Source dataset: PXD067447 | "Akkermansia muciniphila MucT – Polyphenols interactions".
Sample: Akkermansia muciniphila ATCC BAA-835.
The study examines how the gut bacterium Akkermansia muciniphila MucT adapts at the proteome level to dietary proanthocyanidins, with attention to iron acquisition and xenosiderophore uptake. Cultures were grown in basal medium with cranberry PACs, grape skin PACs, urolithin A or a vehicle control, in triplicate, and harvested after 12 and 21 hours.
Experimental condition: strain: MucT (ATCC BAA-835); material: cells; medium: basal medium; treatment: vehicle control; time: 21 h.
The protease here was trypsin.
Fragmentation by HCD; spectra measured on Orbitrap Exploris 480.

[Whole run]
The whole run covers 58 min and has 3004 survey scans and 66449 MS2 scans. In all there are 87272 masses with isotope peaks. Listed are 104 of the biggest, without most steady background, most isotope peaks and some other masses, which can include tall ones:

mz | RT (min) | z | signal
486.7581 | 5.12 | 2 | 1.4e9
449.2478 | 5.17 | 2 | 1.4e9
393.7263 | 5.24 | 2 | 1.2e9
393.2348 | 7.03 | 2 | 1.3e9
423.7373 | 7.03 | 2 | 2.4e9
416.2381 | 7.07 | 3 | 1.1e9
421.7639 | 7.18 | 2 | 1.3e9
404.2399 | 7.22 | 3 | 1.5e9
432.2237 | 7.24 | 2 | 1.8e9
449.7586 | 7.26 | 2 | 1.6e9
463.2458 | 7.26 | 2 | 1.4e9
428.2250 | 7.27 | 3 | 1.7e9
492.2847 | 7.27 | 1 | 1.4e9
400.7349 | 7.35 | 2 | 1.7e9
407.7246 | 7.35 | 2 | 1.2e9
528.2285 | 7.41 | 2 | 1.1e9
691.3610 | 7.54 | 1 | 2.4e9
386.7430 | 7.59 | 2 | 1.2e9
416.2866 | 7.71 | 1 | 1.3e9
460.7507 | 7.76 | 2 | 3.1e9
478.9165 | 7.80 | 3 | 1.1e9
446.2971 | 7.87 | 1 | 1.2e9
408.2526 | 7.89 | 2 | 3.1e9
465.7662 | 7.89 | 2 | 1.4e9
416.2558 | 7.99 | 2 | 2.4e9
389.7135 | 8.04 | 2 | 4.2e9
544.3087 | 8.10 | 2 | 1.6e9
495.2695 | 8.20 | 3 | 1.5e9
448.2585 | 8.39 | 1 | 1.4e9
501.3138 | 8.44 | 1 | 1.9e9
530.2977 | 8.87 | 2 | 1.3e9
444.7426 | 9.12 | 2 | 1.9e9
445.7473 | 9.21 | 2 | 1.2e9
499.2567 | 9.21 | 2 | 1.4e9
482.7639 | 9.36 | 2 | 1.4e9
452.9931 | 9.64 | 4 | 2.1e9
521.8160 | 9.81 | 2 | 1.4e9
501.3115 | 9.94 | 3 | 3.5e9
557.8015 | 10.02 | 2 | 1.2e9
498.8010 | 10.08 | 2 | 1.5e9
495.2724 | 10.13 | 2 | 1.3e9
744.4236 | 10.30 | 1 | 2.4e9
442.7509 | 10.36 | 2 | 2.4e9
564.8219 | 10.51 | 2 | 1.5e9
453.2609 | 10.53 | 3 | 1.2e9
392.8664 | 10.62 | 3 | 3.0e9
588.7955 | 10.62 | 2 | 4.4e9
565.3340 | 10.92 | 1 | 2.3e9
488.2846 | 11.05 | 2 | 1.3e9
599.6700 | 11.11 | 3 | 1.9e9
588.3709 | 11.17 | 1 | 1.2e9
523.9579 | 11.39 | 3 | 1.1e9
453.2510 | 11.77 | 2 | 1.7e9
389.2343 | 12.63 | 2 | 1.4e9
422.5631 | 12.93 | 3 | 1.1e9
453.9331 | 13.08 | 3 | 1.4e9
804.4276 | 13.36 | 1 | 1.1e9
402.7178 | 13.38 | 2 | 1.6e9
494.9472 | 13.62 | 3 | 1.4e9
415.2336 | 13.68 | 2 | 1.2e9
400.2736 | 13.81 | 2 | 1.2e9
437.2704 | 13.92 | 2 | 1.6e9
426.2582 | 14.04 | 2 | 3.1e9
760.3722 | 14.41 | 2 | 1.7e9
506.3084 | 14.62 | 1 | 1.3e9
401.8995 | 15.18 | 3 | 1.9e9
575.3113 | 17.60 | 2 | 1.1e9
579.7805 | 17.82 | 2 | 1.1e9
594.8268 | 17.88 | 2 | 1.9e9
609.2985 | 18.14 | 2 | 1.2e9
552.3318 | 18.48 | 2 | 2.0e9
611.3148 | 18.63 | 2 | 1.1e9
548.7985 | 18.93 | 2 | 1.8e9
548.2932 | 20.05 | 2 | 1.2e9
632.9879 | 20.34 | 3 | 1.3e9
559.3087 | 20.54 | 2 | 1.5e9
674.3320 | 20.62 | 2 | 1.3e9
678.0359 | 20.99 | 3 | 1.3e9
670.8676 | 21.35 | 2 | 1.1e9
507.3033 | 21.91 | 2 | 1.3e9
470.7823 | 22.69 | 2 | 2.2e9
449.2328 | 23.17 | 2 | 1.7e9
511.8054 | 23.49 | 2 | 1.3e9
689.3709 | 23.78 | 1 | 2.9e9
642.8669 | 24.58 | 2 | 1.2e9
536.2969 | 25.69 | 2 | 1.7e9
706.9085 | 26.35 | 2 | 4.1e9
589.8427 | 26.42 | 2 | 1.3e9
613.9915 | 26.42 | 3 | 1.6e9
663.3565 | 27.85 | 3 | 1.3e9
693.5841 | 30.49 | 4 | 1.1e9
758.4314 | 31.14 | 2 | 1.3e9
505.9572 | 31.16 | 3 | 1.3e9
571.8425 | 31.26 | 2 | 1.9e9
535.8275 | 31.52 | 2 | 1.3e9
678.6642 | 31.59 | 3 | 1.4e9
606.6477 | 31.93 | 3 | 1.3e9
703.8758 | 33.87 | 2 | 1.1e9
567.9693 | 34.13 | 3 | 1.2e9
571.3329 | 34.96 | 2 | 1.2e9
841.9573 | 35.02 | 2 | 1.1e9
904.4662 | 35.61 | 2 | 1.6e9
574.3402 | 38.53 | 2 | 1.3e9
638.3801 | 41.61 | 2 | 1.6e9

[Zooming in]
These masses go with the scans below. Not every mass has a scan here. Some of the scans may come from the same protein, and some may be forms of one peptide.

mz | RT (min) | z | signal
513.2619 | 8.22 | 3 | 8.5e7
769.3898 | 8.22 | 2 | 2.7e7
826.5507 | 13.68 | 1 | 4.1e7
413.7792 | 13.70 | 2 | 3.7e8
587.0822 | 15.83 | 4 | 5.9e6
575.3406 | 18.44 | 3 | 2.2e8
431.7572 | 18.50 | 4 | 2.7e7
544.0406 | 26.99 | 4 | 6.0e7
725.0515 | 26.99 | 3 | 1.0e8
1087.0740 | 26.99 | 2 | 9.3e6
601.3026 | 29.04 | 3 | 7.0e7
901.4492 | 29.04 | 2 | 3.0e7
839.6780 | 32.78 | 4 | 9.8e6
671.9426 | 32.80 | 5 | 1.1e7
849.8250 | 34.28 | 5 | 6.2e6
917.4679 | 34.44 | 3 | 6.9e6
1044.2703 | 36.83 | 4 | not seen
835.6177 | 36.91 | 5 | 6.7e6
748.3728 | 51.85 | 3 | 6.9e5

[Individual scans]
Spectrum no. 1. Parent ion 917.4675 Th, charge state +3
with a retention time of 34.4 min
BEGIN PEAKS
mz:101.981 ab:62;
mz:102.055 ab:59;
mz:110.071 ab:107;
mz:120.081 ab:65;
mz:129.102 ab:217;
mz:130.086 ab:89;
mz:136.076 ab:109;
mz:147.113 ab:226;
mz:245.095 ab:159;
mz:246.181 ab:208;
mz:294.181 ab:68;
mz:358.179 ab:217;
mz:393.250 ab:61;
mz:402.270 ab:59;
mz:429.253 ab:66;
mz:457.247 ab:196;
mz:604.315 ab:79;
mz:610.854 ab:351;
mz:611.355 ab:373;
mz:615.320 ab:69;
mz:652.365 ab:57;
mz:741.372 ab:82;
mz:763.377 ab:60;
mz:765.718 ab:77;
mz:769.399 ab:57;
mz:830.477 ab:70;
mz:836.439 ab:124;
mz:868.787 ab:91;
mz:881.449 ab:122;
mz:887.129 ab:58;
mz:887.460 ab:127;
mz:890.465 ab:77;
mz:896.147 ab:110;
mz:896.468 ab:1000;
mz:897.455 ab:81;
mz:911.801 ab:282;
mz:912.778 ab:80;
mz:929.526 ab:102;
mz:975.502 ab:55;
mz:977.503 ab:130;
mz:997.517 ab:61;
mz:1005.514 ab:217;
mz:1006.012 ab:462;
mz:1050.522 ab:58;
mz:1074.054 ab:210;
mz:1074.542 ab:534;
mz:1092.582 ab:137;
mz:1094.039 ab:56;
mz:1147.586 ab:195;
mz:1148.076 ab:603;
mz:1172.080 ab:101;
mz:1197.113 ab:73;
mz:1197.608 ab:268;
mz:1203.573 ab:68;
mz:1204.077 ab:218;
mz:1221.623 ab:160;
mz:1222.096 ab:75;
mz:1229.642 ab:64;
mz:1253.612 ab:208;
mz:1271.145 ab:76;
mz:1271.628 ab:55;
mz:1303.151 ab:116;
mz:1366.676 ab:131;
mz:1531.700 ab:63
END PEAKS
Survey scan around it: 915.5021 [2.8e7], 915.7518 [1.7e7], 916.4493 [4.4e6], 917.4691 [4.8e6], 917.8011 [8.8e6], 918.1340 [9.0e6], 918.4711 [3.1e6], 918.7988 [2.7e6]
Match: M[+15.9949]PLVFHGGSGSELSDIREAVSYGVVK (0.90)
Protein: Fructose-bisphosphate aldolase (Amuc_0721, B2UQ23)
Peak identities: 147.113 [y1]; 246.181 [y2]; 402.270 [y4]; 652.365 [y6]; 610.854 [y11²⁺]; 1005.514 [y20²⁺]; 1197.113 [y23²⁺]; 245.095 [b2]; 358.179 [b3]; 457.247 [b4]; 604.315 [b5]; 741.372 [b6]; 1203.573 [b23²⁺]; 129.102 [y1-H2O]; 130.086 [y1-NH3]; 294.181 [b3-CH4SO]; 393.250 [b4-CH4SO]; 429.253 [a4]; 102.055 [immonium E]; 110.071 [immonium H]; 120.081 [immonium F]; 136.076 [immonium Y]; 611.355 [y11²⁺ iso1]; 1006.012 [y20²⁺ iso1]

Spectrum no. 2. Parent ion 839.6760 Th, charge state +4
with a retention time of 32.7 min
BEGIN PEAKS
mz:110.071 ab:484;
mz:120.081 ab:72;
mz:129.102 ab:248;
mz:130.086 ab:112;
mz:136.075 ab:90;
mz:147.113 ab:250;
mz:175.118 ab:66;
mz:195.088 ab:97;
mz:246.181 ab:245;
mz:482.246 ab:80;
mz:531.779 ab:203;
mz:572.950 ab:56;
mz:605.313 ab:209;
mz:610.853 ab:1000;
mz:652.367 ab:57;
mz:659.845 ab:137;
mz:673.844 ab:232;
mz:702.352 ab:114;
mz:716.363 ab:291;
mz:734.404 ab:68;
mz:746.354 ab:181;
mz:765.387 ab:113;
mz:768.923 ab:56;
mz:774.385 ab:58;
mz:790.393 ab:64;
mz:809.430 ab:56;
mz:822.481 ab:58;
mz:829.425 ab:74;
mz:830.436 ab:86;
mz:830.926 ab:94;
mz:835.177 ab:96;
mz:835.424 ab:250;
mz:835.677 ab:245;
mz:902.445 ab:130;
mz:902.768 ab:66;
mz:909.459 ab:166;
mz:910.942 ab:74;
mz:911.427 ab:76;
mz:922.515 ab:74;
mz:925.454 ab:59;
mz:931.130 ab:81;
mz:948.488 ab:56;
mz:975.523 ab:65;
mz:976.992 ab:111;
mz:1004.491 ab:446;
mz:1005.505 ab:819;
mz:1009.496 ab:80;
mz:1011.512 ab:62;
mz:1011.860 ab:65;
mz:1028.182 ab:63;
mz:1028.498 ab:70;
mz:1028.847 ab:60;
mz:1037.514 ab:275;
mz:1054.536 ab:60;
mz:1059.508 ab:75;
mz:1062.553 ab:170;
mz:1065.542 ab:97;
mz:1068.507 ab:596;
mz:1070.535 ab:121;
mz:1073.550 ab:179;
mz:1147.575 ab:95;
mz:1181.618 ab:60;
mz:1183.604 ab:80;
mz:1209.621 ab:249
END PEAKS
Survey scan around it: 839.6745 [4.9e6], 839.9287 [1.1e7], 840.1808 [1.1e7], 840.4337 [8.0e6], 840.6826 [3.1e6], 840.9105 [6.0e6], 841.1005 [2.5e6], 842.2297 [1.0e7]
Against scan 1, this peptide measures about 605.29 Da heavier. The peaks in common include that scan's y1, y2, y6, y11²⁺ and y20²⁺. Shifted by that mass: that scan's b4 to 1062.553 (b10 here), b5 to 1209.621 (b11 here).
Match: HGEAARMPLVFHGGSGSELSDIREAVSYGVVK (0.99)
Protein: Fructose-bisphosphate aldolase (Amuc_0721, B2UQ23)
Peak identities: 147.113 [y1]; 246.181 [y2]; 652.367 [y6]; 822.481 [y8]; 610.853 [y11²⁺]; 948.488 [y18²⁺]; 976.992 [y19²⁺]; 1005.505 [y20²⁺]; 716.363 [y21³⁺]; 1147.575 [y22²⁺]; 765.387 [y22³⁺]; 1054.536 [y30³⁺]; 1073.550 [y31³⁺]; 195.088 [b2]; 482.246 [b9²⁺]; 1062.553 [b10]; 531.779 [b10²⁺]; 1209.621 [b11]; 605.313 [b11²⁺]; 673.844 [b12²⁺]; 702.352 [b13²⁺]; 774.385 [b15²⁺]; 1068.507 [b21²⁺]; 931.130 [b27³⁺]; 1004.491 [b29³⁺]; 1037.514 [b30³⁺]; 1070.535 [b31³⁺]; 129.102 [y1-H2O]; 130.086 [y1-NH3]; 734.404 [y7-NH3]; 1059.508 [b21-H2O²⁺]; 1181.618 [a11]; 835.177 [parent-H2O⁴⁺]; 835.424 [parent-NH3⁴⁺]; 110.071 [immonium H]; 120.081 [immonium F]; 136.075 [immonium Y]; 835.677 [parent-NH3⁴⁺ iso1]

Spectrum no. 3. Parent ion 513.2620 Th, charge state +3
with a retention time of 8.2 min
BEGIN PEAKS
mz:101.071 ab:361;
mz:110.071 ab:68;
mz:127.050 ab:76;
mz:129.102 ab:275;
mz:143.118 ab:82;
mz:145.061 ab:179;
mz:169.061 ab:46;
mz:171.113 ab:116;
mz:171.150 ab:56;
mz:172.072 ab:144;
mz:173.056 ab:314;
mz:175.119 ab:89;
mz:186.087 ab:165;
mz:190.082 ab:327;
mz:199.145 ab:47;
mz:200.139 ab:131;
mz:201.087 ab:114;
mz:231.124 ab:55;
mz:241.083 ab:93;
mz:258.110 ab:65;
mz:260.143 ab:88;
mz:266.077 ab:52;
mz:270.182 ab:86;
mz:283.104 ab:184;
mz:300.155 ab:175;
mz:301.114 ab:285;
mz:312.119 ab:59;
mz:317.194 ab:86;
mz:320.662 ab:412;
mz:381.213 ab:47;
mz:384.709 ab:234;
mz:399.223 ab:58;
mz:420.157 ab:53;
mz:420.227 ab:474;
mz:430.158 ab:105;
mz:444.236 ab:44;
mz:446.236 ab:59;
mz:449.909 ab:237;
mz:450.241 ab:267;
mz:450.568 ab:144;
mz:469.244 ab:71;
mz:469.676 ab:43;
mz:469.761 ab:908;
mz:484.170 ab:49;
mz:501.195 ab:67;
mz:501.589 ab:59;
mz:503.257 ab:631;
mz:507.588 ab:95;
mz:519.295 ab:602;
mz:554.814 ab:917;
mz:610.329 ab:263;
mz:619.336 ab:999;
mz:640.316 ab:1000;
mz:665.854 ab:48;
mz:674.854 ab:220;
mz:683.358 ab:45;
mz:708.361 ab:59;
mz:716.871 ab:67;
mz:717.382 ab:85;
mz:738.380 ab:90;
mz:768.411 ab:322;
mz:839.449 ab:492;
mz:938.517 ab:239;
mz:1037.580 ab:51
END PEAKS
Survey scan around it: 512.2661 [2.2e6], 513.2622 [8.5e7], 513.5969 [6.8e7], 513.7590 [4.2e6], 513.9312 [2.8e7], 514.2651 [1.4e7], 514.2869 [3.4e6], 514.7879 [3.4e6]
Match: DGQEAVVAKHGEAAR (0.99)
Protein: Fructose-bisphosphate aldolase (Amuc_0721, B2UQ23)
Peak identities: 175.119 [y1]; 317.194 [y3]; 446.236 [y4]; 503.257 [y5]; 640.316 [y6]; 320.662 [y6²⁺]; 768.411 [y7]; 384.709 [y7²⁺]; 839.449 [y8]; 420.227 [y8²⁺]; 938.517 [y9]; 469.761 [y9²⁺]; 1037.580 [y10]; 519.295 [y10²⁺]; 554.814 [y11²⁺]; 619.336 [y12²⁺]; 173.056 [b2]; 301.114 [b3]; 430.158 [b4]; 501.195 [b5]; 610.329 [y12-H2O²⁺]; 674.854 [y13-NH3²⁺]; 283.104 [b3-H2O]; 484.170 [b5-NH3]; 145.061 [a2]; 507.588 [parent-NH3³⁺]; 143.118 [internal AV-CO]; 171.113 [internal AV]; 171.150 [internal VV-CO]; 186.087 [internal GQ]; 199.145 [internal VV]; 200.139 [internal AK]; 201.087 [internal EA]; 258.110 [internal QE]; 270.182 [internal AVV]; 300.155 [internal EAV]; 399.223 [internal EAVV]; 101.071 [immonium Q]; 110.071 [immonium H]

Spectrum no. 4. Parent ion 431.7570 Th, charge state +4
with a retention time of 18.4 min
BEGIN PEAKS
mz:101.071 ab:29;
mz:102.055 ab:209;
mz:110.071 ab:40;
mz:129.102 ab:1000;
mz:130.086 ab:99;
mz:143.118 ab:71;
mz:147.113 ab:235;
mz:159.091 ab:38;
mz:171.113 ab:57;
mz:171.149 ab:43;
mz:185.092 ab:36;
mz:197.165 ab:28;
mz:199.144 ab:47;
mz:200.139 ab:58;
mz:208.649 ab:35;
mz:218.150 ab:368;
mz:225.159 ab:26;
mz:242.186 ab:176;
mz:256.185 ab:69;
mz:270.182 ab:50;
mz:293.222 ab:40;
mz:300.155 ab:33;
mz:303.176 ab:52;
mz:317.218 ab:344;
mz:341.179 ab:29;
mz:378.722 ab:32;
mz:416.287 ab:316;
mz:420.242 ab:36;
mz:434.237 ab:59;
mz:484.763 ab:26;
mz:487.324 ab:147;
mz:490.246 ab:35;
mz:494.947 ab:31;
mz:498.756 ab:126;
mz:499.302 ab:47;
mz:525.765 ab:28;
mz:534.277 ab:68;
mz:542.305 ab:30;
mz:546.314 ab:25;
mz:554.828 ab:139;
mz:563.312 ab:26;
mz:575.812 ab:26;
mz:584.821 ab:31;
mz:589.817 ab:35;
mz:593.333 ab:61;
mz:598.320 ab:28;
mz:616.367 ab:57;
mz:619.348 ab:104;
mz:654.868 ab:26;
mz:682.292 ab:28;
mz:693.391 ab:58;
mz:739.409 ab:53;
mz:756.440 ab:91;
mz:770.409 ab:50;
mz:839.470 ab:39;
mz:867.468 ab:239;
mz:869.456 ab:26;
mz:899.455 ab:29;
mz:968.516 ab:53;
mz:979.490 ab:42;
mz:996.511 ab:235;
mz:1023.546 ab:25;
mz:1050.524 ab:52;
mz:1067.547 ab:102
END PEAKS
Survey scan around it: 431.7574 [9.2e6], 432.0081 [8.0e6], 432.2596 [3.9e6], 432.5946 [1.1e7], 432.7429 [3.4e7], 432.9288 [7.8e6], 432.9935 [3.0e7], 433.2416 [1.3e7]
Match: LKPSILRDGQEAVVAK (0.99)
Protein: Fructose-bisphosphate aldolase (Amuc_0721, B2UQ23)
Peak identities: 147.113 [y1]; 218.150 [y2]; 317.218 [y3]; 416.287 [y4]; 208.649 [y4²⁺]; 487.324 [y5]; 616.367 [y6]; 593.333 [y11²⁺]; 693.391 [y13²⁺]; 494.947 [y14³⁺]; 242.186 [b2]; 270.182 [b5²⁺]; 554.828 [b10²⁺]; 619.348 [b11²⁺]; 654.868 [b12²⁺]; 129.102 [y1-H2O]; 130.086 [y1-NH3]; 200.139 [y2-H2O]; 899.455 [y9-NH3]; 584.821 [y11-NH3²⁺]; 225.159 [b2-NH3]; 546.314 [b10-NH3²⁺]; 143.118 [internal AV-CO]; 171.113 [internal AV]; 171.149 [internal VV-CO]; 185.092 [internal PS]; 199.144 [internal VV]; 300.155 [internal EAV]; 101.071 [immonium Q]; 102.055 [immonium E]

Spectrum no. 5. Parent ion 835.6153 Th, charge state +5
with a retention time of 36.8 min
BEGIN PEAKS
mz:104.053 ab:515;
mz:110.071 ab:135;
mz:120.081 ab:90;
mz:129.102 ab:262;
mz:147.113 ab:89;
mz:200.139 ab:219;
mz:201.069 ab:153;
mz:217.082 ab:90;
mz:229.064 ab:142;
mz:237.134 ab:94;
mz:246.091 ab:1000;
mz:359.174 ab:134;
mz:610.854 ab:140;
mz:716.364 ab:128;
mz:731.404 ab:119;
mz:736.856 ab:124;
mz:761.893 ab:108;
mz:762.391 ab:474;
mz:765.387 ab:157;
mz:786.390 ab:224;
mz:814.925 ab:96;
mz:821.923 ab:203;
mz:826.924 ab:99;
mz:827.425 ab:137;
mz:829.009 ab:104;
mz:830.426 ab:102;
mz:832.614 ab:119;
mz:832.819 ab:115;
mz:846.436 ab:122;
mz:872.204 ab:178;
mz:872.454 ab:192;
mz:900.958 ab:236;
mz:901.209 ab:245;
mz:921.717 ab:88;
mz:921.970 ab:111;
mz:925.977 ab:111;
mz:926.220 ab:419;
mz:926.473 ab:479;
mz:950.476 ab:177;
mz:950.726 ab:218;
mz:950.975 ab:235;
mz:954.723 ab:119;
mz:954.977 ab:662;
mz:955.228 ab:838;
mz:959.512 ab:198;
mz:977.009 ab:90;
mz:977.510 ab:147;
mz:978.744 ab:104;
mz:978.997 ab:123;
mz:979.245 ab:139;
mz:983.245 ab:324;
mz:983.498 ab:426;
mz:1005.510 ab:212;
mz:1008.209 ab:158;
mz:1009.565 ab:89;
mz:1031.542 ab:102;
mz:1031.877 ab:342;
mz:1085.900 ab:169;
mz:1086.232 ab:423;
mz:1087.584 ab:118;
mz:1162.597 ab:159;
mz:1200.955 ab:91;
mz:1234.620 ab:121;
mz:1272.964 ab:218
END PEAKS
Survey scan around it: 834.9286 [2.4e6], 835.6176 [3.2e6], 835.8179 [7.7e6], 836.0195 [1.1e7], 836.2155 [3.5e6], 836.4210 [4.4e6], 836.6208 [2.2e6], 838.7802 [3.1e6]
Match: MNIDTDTQYAFTRPIVSHMCEHINGVLKIDGEVGNKK (0.90)
Protein: Fructose-bisphosphate aldolase (Amuc_0721, B2UQ23)
Peak identities: 147.113 [y1]; 731.404 [y7]; 846.436 [y8]; 959.512 [y9]; 977.009 [y18²⁺]; 1031.542 [y28³⁺]; 1085.900 [y29³⁺]; 246.091 [b2]; 359.174 [b3]; 129.102 [y1-H2O]; 229.064 [b2-NH3]; 104.053 [immonium M]; 110.071 [immonium H]; 120.081 [immonium F]; 977.510 [y18²⁺ iso1]; 1031.877 [y28³⁺ iso1]; 1086.232 [y29³⁺ iso1]

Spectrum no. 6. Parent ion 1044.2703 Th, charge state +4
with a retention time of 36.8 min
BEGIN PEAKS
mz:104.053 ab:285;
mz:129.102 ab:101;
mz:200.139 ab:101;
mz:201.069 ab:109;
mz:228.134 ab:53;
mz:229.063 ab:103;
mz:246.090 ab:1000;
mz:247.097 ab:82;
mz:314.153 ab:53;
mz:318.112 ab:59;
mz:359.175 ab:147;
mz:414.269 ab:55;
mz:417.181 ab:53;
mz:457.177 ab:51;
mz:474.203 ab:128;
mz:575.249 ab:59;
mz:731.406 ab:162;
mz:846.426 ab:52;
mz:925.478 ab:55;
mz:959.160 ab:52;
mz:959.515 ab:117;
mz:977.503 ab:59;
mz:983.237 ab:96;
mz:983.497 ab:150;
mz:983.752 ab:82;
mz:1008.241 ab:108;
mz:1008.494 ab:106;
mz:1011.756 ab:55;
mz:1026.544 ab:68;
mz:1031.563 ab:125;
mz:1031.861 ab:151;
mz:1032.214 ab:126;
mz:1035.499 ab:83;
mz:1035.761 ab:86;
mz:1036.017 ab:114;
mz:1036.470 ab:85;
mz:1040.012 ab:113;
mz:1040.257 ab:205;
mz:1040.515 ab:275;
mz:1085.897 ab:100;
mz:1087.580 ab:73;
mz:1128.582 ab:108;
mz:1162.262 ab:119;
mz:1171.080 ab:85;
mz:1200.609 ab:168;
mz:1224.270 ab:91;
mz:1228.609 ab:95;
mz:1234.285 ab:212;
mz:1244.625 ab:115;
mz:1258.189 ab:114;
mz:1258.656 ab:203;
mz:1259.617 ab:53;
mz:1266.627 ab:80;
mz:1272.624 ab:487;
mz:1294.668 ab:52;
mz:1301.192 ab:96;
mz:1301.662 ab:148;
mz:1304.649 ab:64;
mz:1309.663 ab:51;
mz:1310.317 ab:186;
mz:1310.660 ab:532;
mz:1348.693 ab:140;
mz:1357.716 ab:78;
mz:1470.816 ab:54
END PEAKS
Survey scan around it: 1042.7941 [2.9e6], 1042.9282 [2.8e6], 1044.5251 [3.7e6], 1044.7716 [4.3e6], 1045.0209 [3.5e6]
Same neutral mass as scan 5, in a different charge state and at about the same time. Recurring here: scan 5's b2, b3, y7, y8, y9 and y29³⁺.
Match: MNIDTDTQYAFTRPIVSHMCEHINGVLKIDGEVGNKK (0.90)
Protein: Fructose-bisphosphate aldolase (Amuc_0721, B2UQ23)
Peak identities: 731.406 [y7]; 846.426 [y8]; 959.515 [y9]; 1470.816 [y14]; 1085.897 [y29³⁺]; 1128.582 [y30³⁺]; 1162.262 [y31³⁺]; 1200.609 [y32³⁺]; 1234.285 [y33³⁺]; 1272.624 [y34³⁺]; 1310.317 [y35³⁺]; 246.090 [b2]; 359.175 [b3]; 474.203 [b4]; 575.249 [b5]; 129.102 [y1-H2O]; 229.063 [b2-NH3]; 457.177 [b4-NH3]; 1040.012 [parent-NH3⁴⁺]; 200.139 [internal NI-CO]; 228.134 [internal NI]; 104.053 [immonium M]; 1040.257 [parent-NH3⁴⁺ iso1]; 1040.515 [parent-NH3⁴⁺ iso2]; 1310.660 [y35³⁺ iso1]

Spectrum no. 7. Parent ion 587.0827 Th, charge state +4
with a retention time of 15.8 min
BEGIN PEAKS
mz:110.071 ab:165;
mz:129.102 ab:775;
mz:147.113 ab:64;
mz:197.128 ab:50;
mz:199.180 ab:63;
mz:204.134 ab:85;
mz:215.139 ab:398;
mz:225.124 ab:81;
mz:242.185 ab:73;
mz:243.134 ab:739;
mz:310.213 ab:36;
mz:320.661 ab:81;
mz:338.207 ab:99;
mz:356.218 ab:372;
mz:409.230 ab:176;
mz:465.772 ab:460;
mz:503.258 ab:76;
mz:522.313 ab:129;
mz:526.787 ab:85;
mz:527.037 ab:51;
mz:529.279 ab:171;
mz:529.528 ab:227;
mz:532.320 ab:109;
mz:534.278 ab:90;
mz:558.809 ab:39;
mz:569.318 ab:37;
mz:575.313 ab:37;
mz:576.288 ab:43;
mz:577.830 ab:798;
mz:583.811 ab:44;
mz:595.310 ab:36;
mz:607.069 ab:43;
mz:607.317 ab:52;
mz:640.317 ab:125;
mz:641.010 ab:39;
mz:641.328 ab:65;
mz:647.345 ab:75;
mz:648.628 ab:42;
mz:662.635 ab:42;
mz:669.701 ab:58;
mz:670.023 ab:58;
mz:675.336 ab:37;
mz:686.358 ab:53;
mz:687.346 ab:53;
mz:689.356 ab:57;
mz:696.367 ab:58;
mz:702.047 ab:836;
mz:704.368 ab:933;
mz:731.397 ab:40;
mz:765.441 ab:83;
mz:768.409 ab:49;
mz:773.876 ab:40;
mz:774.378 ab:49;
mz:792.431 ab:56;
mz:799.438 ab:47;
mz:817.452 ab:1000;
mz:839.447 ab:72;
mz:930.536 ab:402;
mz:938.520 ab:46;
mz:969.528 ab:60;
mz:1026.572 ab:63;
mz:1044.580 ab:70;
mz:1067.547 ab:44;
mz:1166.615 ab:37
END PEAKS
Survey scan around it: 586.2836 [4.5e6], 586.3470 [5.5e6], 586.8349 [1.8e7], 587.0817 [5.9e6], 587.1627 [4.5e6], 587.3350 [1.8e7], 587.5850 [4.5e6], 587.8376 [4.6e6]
Against scan 4, this peptide measures about 621.30 Da heavier. Recurring here: scan 4's b2. Moved by the same mass, divided by the ion's charge: scan 4's y1 to 768.409 (y7 here), y2 to 839.447 (y8 here), y3 to 938.520 (y9 here), y14³⁺ to 702.047 (y20³⁺ here).
Match: LKPSILRDGQEAVVAKHGEAAR (0.90)
Protein: Fructose-bisphosphate aldolase (Amuc_0721, B2UQ23)
Peak identities: 503.258 [y5]; 640.317 [y6]; 320.661 [y6²⁺]; 768.409 [y7]; 839.447 [y8]; 938.520 [y9]; 669.701 [y19³⁺]; 702.047 [y20³⁺]; 526.787 [y20⁴⁺]; 558.809 [y21⁴⁺]; 242.185 [b2]; 110.071 [immonium H]; 527.037 [y20⁴⁺ iso1]
Further peaks fit a co-eluting peptide: ELIIGDRATGK [z=2] - 147.113 [y1]; 204.134 [y2]; 243.134 [b2]; 356.218 [b3]; 532.320 [y5]; 647.345 [y6]; 704.368 [y7]; 817.452 [y8]; 930.536 [y9]

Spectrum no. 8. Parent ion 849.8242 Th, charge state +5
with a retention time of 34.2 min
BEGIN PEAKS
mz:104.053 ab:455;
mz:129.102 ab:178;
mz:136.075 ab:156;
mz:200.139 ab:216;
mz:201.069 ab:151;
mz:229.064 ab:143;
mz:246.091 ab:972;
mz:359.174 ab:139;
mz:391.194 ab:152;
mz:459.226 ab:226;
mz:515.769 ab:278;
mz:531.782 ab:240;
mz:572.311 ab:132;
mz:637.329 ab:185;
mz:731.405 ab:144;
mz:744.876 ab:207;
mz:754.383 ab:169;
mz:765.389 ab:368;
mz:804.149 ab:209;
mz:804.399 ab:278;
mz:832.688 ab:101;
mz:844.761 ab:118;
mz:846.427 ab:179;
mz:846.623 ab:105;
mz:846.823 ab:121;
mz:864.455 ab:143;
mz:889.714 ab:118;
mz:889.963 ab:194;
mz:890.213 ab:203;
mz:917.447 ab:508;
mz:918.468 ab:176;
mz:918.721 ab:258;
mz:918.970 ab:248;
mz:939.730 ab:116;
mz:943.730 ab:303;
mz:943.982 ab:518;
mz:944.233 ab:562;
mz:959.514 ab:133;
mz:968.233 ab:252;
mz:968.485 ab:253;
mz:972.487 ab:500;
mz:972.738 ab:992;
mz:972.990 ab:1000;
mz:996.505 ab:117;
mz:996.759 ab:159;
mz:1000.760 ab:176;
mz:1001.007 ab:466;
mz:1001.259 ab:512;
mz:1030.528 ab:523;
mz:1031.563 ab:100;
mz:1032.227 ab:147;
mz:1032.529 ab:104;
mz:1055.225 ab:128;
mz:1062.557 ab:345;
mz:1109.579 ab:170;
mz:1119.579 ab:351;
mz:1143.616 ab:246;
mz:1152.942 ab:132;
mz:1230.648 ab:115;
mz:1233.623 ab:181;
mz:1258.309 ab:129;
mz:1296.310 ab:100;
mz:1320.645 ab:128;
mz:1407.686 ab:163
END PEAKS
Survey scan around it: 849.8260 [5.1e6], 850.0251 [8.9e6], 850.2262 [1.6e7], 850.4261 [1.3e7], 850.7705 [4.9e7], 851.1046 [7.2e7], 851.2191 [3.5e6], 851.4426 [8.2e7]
Match: MNIDTDTQYAFTRPIVSHMC[+71.0371]EHINGVLKIDGEVGNKK (0.25); else anything else (0.75)
Protein: Fructose-bisphosphate aldolase (Amuc_0721, B2UQ23), if the peptide is right
Peak identities: 731.405 [y7]; 846.427 [y8]; 959.514 [y9]; 864.455 [y23³⁺]; 1055.225 [y28³⁺]; 1109.579 [y29³⁺]; 1296.310 [y34³⁺]; 246.091 [b2]; 359.174 [b3]; 129.102 [y1-H2O]; 229.064 [b2-NH3]; 104.053 [immonium M]; 136.075 [immonium Y]

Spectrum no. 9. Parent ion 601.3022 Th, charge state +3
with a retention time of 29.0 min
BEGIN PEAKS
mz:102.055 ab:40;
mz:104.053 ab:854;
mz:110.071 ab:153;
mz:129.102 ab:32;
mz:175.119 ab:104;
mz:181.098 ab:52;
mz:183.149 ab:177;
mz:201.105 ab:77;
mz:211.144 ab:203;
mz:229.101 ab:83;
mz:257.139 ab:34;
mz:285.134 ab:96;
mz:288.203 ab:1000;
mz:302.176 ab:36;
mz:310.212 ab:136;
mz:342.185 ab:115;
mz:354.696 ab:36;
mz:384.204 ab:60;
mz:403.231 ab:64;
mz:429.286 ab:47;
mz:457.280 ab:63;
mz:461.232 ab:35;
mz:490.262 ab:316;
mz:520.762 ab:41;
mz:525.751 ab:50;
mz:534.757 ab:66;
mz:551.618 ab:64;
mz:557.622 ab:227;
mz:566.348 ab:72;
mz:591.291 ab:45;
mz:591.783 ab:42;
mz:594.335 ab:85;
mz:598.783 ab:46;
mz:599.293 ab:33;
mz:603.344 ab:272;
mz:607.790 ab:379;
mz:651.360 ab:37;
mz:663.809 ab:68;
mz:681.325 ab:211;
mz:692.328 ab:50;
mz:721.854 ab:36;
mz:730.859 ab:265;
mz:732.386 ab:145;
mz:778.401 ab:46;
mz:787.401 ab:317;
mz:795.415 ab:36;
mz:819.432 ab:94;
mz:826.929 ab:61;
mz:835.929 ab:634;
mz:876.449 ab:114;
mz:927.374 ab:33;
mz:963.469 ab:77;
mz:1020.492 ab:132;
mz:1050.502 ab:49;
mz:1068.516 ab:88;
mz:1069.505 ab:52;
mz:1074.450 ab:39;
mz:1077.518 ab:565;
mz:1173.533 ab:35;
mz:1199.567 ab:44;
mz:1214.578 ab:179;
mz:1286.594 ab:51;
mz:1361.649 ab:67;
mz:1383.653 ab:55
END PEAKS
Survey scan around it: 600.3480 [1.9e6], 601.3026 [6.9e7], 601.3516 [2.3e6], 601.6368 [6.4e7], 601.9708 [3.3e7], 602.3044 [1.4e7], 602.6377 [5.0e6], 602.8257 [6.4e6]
Match: MPLVFHGGSGSELSDIR (0.99)
Protein: Fructose-bisphosphate aldolase (Amuc_0721, B2UQ23)
Peak identities: 175.119 [y1]; 288.203 [y2]; 403.231 [y3]; 490.262 [y4]; 603.344 [y5]; 302.176 [y5²⁺]; 732.386 [y6]; 819.432 [y7]; 876.449 [y8]; 963.469 [y9]; 1020.492 [y10]; 1077.518 [y11]; 1214.578 [y12]; 607.790 [y12²⁺]; 1361.649 [y13]; 681.325 [y13²⁺]; 730.859 [y14²⁺]; 787.401 [y15²⁺]; 835.929 [y16²⁺]; 557.622 [y16³⁺]; 229.101 [b2]; 342.185 [b3]; 1199.567 [b12]; 598.783 [y12-H2O²⁺]; 721.854 [y14-H2O²⁺]; 778.401 [y15-H2O²⁺]; 826.929 [y16-H2O²⁺]; 201.105 [a2]; 183.149 [internal PL-CO]; 211.144 [internal PL]; 257.139 [internal FH-CO]; 285.134 [internal FH]; 310.212 [internal PLV]; 384.204 [internal VFH]; 457.280 [internal PLVF]; 651.360 [internal PLVFHG]; 102.055 [immonium E]; 104.053 [immonium M]; 110.071 [immonium H]

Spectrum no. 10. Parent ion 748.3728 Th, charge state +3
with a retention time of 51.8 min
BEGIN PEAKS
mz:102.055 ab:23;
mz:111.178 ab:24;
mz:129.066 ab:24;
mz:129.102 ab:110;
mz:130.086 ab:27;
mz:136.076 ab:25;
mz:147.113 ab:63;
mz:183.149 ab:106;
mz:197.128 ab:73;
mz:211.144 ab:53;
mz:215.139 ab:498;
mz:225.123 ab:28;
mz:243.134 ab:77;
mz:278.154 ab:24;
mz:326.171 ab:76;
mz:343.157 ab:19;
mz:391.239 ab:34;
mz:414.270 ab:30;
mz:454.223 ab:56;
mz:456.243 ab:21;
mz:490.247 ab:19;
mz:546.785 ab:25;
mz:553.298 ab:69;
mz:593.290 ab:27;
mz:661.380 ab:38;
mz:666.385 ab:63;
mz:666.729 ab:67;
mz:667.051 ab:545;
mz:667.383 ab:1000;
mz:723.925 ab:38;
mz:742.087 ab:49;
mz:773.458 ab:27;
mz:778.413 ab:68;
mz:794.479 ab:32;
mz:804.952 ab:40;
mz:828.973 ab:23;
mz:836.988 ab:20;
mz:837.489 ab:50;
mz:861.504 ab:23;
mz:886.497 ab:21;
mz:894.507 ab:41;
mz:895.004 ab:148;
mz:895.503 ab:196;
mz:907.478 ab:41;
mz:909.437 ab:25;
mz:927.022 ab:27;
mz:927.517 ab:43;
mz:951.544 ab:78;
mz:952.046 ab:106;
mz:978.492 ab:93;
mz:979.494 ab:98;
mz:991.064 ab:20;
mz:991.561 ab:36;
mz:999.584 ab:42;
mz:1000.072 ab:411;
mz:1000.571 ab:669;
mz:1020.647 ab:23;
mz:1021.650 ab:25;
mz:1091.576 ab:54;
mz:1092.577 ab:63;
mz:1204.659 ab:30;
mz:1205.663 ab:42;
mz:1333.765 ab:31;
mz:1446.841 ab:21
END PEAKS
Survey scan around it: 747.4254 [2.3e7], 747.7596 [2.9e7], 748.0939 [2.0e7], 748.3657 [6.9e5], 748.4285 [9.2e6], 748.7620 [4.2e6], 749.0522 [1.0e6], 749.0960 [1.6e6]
Match: LYTSPEDMLMTYEALAPLGK (0.55); else PMSALRTAVSMLGMYDDRTK (0.05); else anything else (0.40)
More than one peptide fits the precursor and some of the fragments.
Protein: Fructose-bisphosphate aldolase (Amuc_0721, B2UQ23), if the peptide is right
Peak identities (best match): 147.113 [y1]; 414.270 [y4]; 129.102 [y1-H2O]; 130.086 [y1-NH3]; 102.055 [immonium E]; 136.076 [immonium Y]
Further peaks fit a co-eluting peptide: EIPLDQVLKILAEGKSDLMK [z=3] - 243.134 [b2]; 278.154 [y2]; 391.239 [y3]; 778.413 [y7]; 978.492 [y9]; 1091.576 [y10]; 1204.659 [y11]

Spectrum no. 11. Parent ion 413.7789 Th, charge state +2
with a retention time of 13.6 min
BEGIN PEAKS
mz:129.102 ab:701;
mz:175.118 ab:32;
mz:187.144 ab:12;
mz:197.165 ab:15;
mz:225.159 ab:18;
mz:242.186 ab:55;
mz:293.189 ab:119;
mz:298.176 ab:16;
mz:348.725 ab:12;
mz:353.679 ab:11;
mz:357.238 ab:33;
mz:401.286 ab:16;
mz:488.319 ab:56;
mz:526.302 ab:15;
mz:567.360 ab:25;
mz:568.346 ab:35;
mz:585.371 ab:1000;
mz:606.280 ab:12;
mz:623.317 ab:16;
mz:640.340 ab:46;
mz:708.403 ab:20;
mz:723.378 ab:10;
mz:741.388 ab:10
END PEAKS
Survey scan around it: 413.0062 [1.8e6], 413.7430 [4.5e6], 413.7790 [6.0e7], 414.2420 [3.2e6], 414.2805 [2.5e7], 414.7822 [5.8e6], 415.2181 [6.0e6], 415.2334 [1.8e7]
Match: LKPSILR (0.95)
Protein: Fructose-bisphosphate aldolase (Amuc_0721, B2UQ23)
Peak identities: 175.118 [y1]; 401.286 [y3]; 488.319 [y4]; 585.371 [y5]; 293.189 [y5²⁺]; 357.238 [y6²⁺]; 242.186 [b2]; 567.360 [y5-H2O]; 568.346 [y5-NH3]; 348.725 [y6-NH3²⁺]; 225.159 [b2-NH3]; 298.176 [internal PSI]

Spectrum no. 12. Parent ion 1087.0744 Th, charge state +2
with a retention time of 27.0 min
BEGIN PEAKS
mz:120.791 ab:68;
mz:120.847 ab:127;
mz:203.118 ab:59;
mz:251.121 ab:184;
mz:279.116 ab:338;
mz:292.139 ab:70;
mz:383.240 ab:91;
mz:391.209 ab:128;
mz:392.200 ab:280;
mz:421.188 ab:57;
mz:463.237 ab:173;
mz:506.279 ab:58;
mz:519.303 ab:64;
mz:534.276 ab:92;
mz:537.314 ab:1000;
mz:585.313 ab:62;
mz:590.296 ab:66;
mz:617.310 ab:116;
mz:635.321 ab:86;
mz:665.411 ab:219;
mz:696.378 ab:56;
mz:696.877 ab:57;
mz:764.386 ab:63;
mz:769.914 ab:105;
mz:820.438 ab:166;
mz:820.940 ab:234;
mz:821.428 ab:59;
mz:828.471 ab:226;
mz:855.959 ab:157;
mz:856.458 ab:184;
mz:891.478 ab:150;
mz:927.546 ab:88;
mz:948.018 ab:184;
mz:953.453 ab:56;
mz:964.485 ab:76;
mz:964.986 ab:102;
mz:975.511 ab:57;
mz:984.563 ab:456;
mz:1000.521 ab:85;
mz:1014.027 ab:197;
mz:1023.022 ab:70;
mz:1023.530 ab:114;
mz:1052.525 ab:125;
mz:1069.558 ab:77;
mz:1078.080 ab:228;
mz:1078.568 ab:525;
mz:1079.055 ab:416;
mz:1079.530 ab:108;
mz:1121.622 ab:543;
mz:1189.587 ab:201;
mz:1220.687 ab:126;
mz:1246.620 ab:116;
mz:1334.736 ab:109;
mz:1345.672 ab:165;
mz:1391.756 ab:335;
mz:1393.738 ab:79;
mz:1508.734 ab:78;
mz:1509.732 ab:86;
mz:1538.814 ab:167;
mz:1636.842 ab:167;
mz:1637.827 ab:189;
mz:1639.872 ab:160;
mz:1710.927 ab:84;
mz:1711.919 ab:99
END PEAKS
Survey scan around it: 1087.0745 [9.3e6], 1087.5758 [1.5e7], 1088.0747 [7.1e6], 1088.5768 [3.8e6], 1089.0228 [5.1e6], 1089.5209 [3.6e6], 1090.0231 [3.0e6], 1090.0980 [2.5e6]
Match: FMLAATFGNVHGVYKPGHVK (0.99)
Protein: Fructose-bisphosphate aldolase (Amuc_0721, B2UQ23)
Peak identities: 383.240 [y3]; 537.314 [y5]; 665.411 [y6]; 828.471 [y7]; 927.546 [y8]; 984.563 [y9]; 1121.622 [y10]; 1220.687 [y11]; 1334.736 [y12]; 1391.756 [y13]; 696.378 [y13²⁺]; 1538.814 [y14]; 769.914 [y14²⁺]; 1639.872 [y15]; 820.438 [y15²⁺]; 1710.927 [y16]; 855.959 [y16²⁺]; 891.478 [y17²⁺]; 948.018 [y18²⁺]; 279.116 [b2]; 392.200 [b3]; 463.237 [b4]; 534.276 [b5]; 635.321 [b6]; 953.453 [b9]; 1052.525 [b10]; 1189.587 [b11]; 1345.672 [b13]; 1508.734 [b14]; 1636.842 [b15]; 964.485 [b18²⁺]; 1014.027 [b19²⁺]; 617.310 [b6-H2O]; 764.386 [b7-H2O]; 251.121 [a2]; 506.279 [a5]; 1078.080 [parent-H2O²⁺]; 1078.568 [parent-NH3²⁺]; 292.139 [internal PGH]; 391.209 [internal PGHV]; 696.877 [y13²⁺ iso1]; 820.940 [y15²⁺ iso1]; 856.458 [y16²⁺ iso1]; 964.986 [b18²⁺ iso1]; 1509.732 [b14 iso1]; 1711.919 [y16 iso1]

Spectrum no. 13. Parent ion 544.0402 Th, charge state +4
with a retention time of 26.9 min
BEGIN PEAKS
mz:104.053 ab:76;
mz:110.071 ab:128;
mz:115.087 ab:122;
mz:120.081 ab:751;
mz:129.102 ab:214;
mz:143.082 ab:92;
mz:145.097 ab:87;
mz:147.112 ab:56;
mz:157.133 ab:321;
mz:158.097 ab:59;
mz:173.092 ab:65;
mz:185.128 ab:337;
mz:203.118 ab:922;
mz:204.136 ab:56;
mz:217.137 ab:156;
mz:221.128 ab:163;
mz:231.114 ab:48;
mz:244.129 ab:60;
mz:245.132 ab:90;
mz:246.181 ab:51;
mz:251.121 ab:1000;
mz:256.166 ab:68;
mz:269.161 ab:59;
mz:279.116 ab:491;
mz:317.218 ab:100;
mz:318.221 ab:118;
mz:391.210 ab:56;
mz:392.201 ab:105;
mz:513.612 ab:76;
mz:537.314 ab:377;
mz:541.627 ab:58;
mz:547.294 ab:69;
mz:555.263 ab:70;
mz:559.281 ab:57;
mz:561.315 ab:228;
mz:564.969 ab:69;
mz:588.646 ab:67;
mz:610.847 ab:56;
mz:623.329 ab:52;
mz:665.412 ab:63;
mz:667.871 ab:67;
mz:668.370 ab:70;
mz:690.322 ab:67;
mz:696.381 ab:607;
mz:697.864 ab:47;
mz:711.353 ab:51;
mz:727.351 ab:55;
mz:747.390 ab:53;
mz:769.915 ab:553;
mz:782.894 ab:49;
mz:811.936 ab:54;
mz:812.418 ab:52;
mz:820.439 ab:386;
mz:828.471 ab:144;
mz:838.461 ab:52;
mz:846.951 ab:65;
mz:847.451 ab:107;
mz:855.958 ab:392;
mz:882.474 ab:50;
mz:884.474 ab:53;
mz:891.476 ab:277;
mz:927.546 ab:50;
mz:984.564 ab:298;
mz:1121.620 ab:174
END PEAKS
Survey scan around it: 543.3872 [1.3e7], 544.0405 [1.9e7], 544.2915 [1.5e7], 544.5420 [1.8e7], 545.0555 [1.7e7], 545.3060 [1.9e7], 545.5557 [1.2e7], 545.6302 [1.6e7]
Same neutral mass as scan 12, in a different charge state and at about the same time. The peaks in common include scan 12's y8, y9, y10, y13²⁺, y14²⁺, y15²⁺, y16²⁺ and y17²⁺.
Match: FMLAATFGNVHGVYKPGHVK (0.99)
Protein: Fructose-bisphosphate aldolase (Amuc_0721, B2UQ23)
Peak identities: 147.112 [y1]; 246.181 [y2]; 537.314 [y5]; 269.161 [y5²⁺]; 665.412 [y6]; 828.471 [y7]; 927.546 [y8]; 984.564 [y9]; 1121.620 [y10]; 561.315 [y10²⁺]; 610.847 [y11²⁺]; 667.871 [y12²⁺]; 696.381 [y13²⁺]; 769.915 [y14²⁺]; 513.612 [y14³⁺]; 820.439 [y15²⁺]; 547.294 [y15³⁺]; 855.958 [y16²⁺]; 891.476 [y17²⁺]; 279.116 [b2]; 392.201 [b3]; 129.102 [y1-H2O]; 846.951 [y16-H2O²⁺]; 847.451 [y16-NH3²⁺]; 882.474 [y17-H2O²⁺]; 251.121 [a2]; 115.087 [internal AA-CO]; 143.082 [internal AA]; 145.097 [internal AT-CO]; 157.133 [internal LA-CO]; 173.092 [internal AT]; 185.128 [internal LA]; 217.137 [internal ML-CO]; 244.129 [internal AAT]; 245.132 [internal ML]; 256.166 [internal LAA]; 391.210 [internal PGHV]; 104.053 [immonium M]; 110.071 [immonium H]; 120.081 [immonium F]; 668.370 [y12²⁺ iso1]

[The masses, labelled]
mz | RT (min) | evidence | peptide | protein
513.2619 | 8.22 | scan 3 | DGQEAVVAKHGEAAR | Fructose-bisphosphate aldolase (B2UQ23)
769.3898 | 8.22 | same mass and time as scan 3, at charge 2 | DGQEAVVAKHGEAAR | Fructose-bisphosphate aldolase (B2UQ23)
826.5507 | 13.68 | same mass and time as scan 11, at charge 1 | LKPSILR | Fructose-bisphosphate aldolase (B2UQ23)
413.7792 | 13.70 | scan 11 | LKPSILR | Fructose-bisphosphate aldolase (B2UQ23)
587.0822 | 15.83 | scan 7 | LKPSILRDGQEAVVAKHGEAAR | Fructose-bisphosphate aldolase (B2UQ23)
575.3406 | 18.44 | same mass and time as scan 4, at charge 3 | LKPSILRDGQEAVVAK | Fructose-bisphosphate aldolase (B2UQ23)
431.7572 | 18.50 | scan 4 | LKPSILRDGQEAVVAK | Fructose-bisphosphate aldolase (B2UQ23)
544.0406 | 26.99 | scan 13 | FMLAATFGNVHGVYKPGHVK | Fructose-bisphosphate aldolase (B2UQ23)
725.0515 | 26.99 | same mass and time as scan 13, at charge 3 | FMLAATFGNVHGVYKPGHVK | Fructose-bisphosphate aldolase (B2UQ23)
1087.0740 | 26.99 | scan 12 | FMLAATFGNVHGVYKPGHVK | Fructose-bisphosphate aldolase (B2UQ23)
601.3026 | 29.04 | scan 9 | MPLVFHGGSGSELSDIR | Fructose-bisphosphate aldolase (B2UQ23)
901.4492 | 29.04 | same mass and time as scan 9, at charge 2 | MPLVFHGGSGSELSDIR | Fructose-bisphosphate aldolase (B2UQ23)
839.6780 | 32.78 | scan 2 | HGEAARMPLVFHGGSGSELSDIREAVSYGVVK | Fructose-bisphosphate aldolase (B2UQ23)
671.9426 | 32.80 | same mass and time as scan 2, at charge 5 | HGEAARMPLVFHGGSGSELSDIREAVSYGVVK | Fructose-bisphosphate aldolase (B2UQ23)
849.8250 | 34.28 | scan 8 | MNIDTDTQYAFTRPIVSHMC[+71.0371]EHINGVLKIDGEVGNKK (only a guess) | Fructose-bisphosphate aldolase (B2UQ23), if the peptide is right
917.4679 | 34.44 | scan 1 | M[+15.9949]PLVFHGGSGSELSDIREAVSYGVVK | Fructose-bisphosphate aldolase (B2UQ23)
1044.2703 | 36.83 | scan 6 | MNIDTDTQYAFTRPIVSHMCEHINGVLKIDGEVGNKK | Fructose-bisphosphate aldolase (B2UQ23)
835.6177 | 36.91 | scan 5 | MNIDTDTQYAFTRPIVSHMCEHINGVLKIDGEVGNKK | Fructose-bisphosphate aldolase (B2UQ23)
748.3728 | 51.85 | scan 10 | LYTSPEDMLMTYEALAPLGK (uncertain) | Fructose-bisphosphate aldolase (B2UQ23), if the peptide is right

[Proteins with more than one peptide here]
- Scans 1, 2, 3, 4, 5, 6, 7, 9, 11, 12 and 13: 9 peptides of Fructose-bisphosphate aldolase (Amuc_0721, B2UQ23). These scans cover residues 202-306 of its 343 residues. Scans 8 and 10 may belong here too.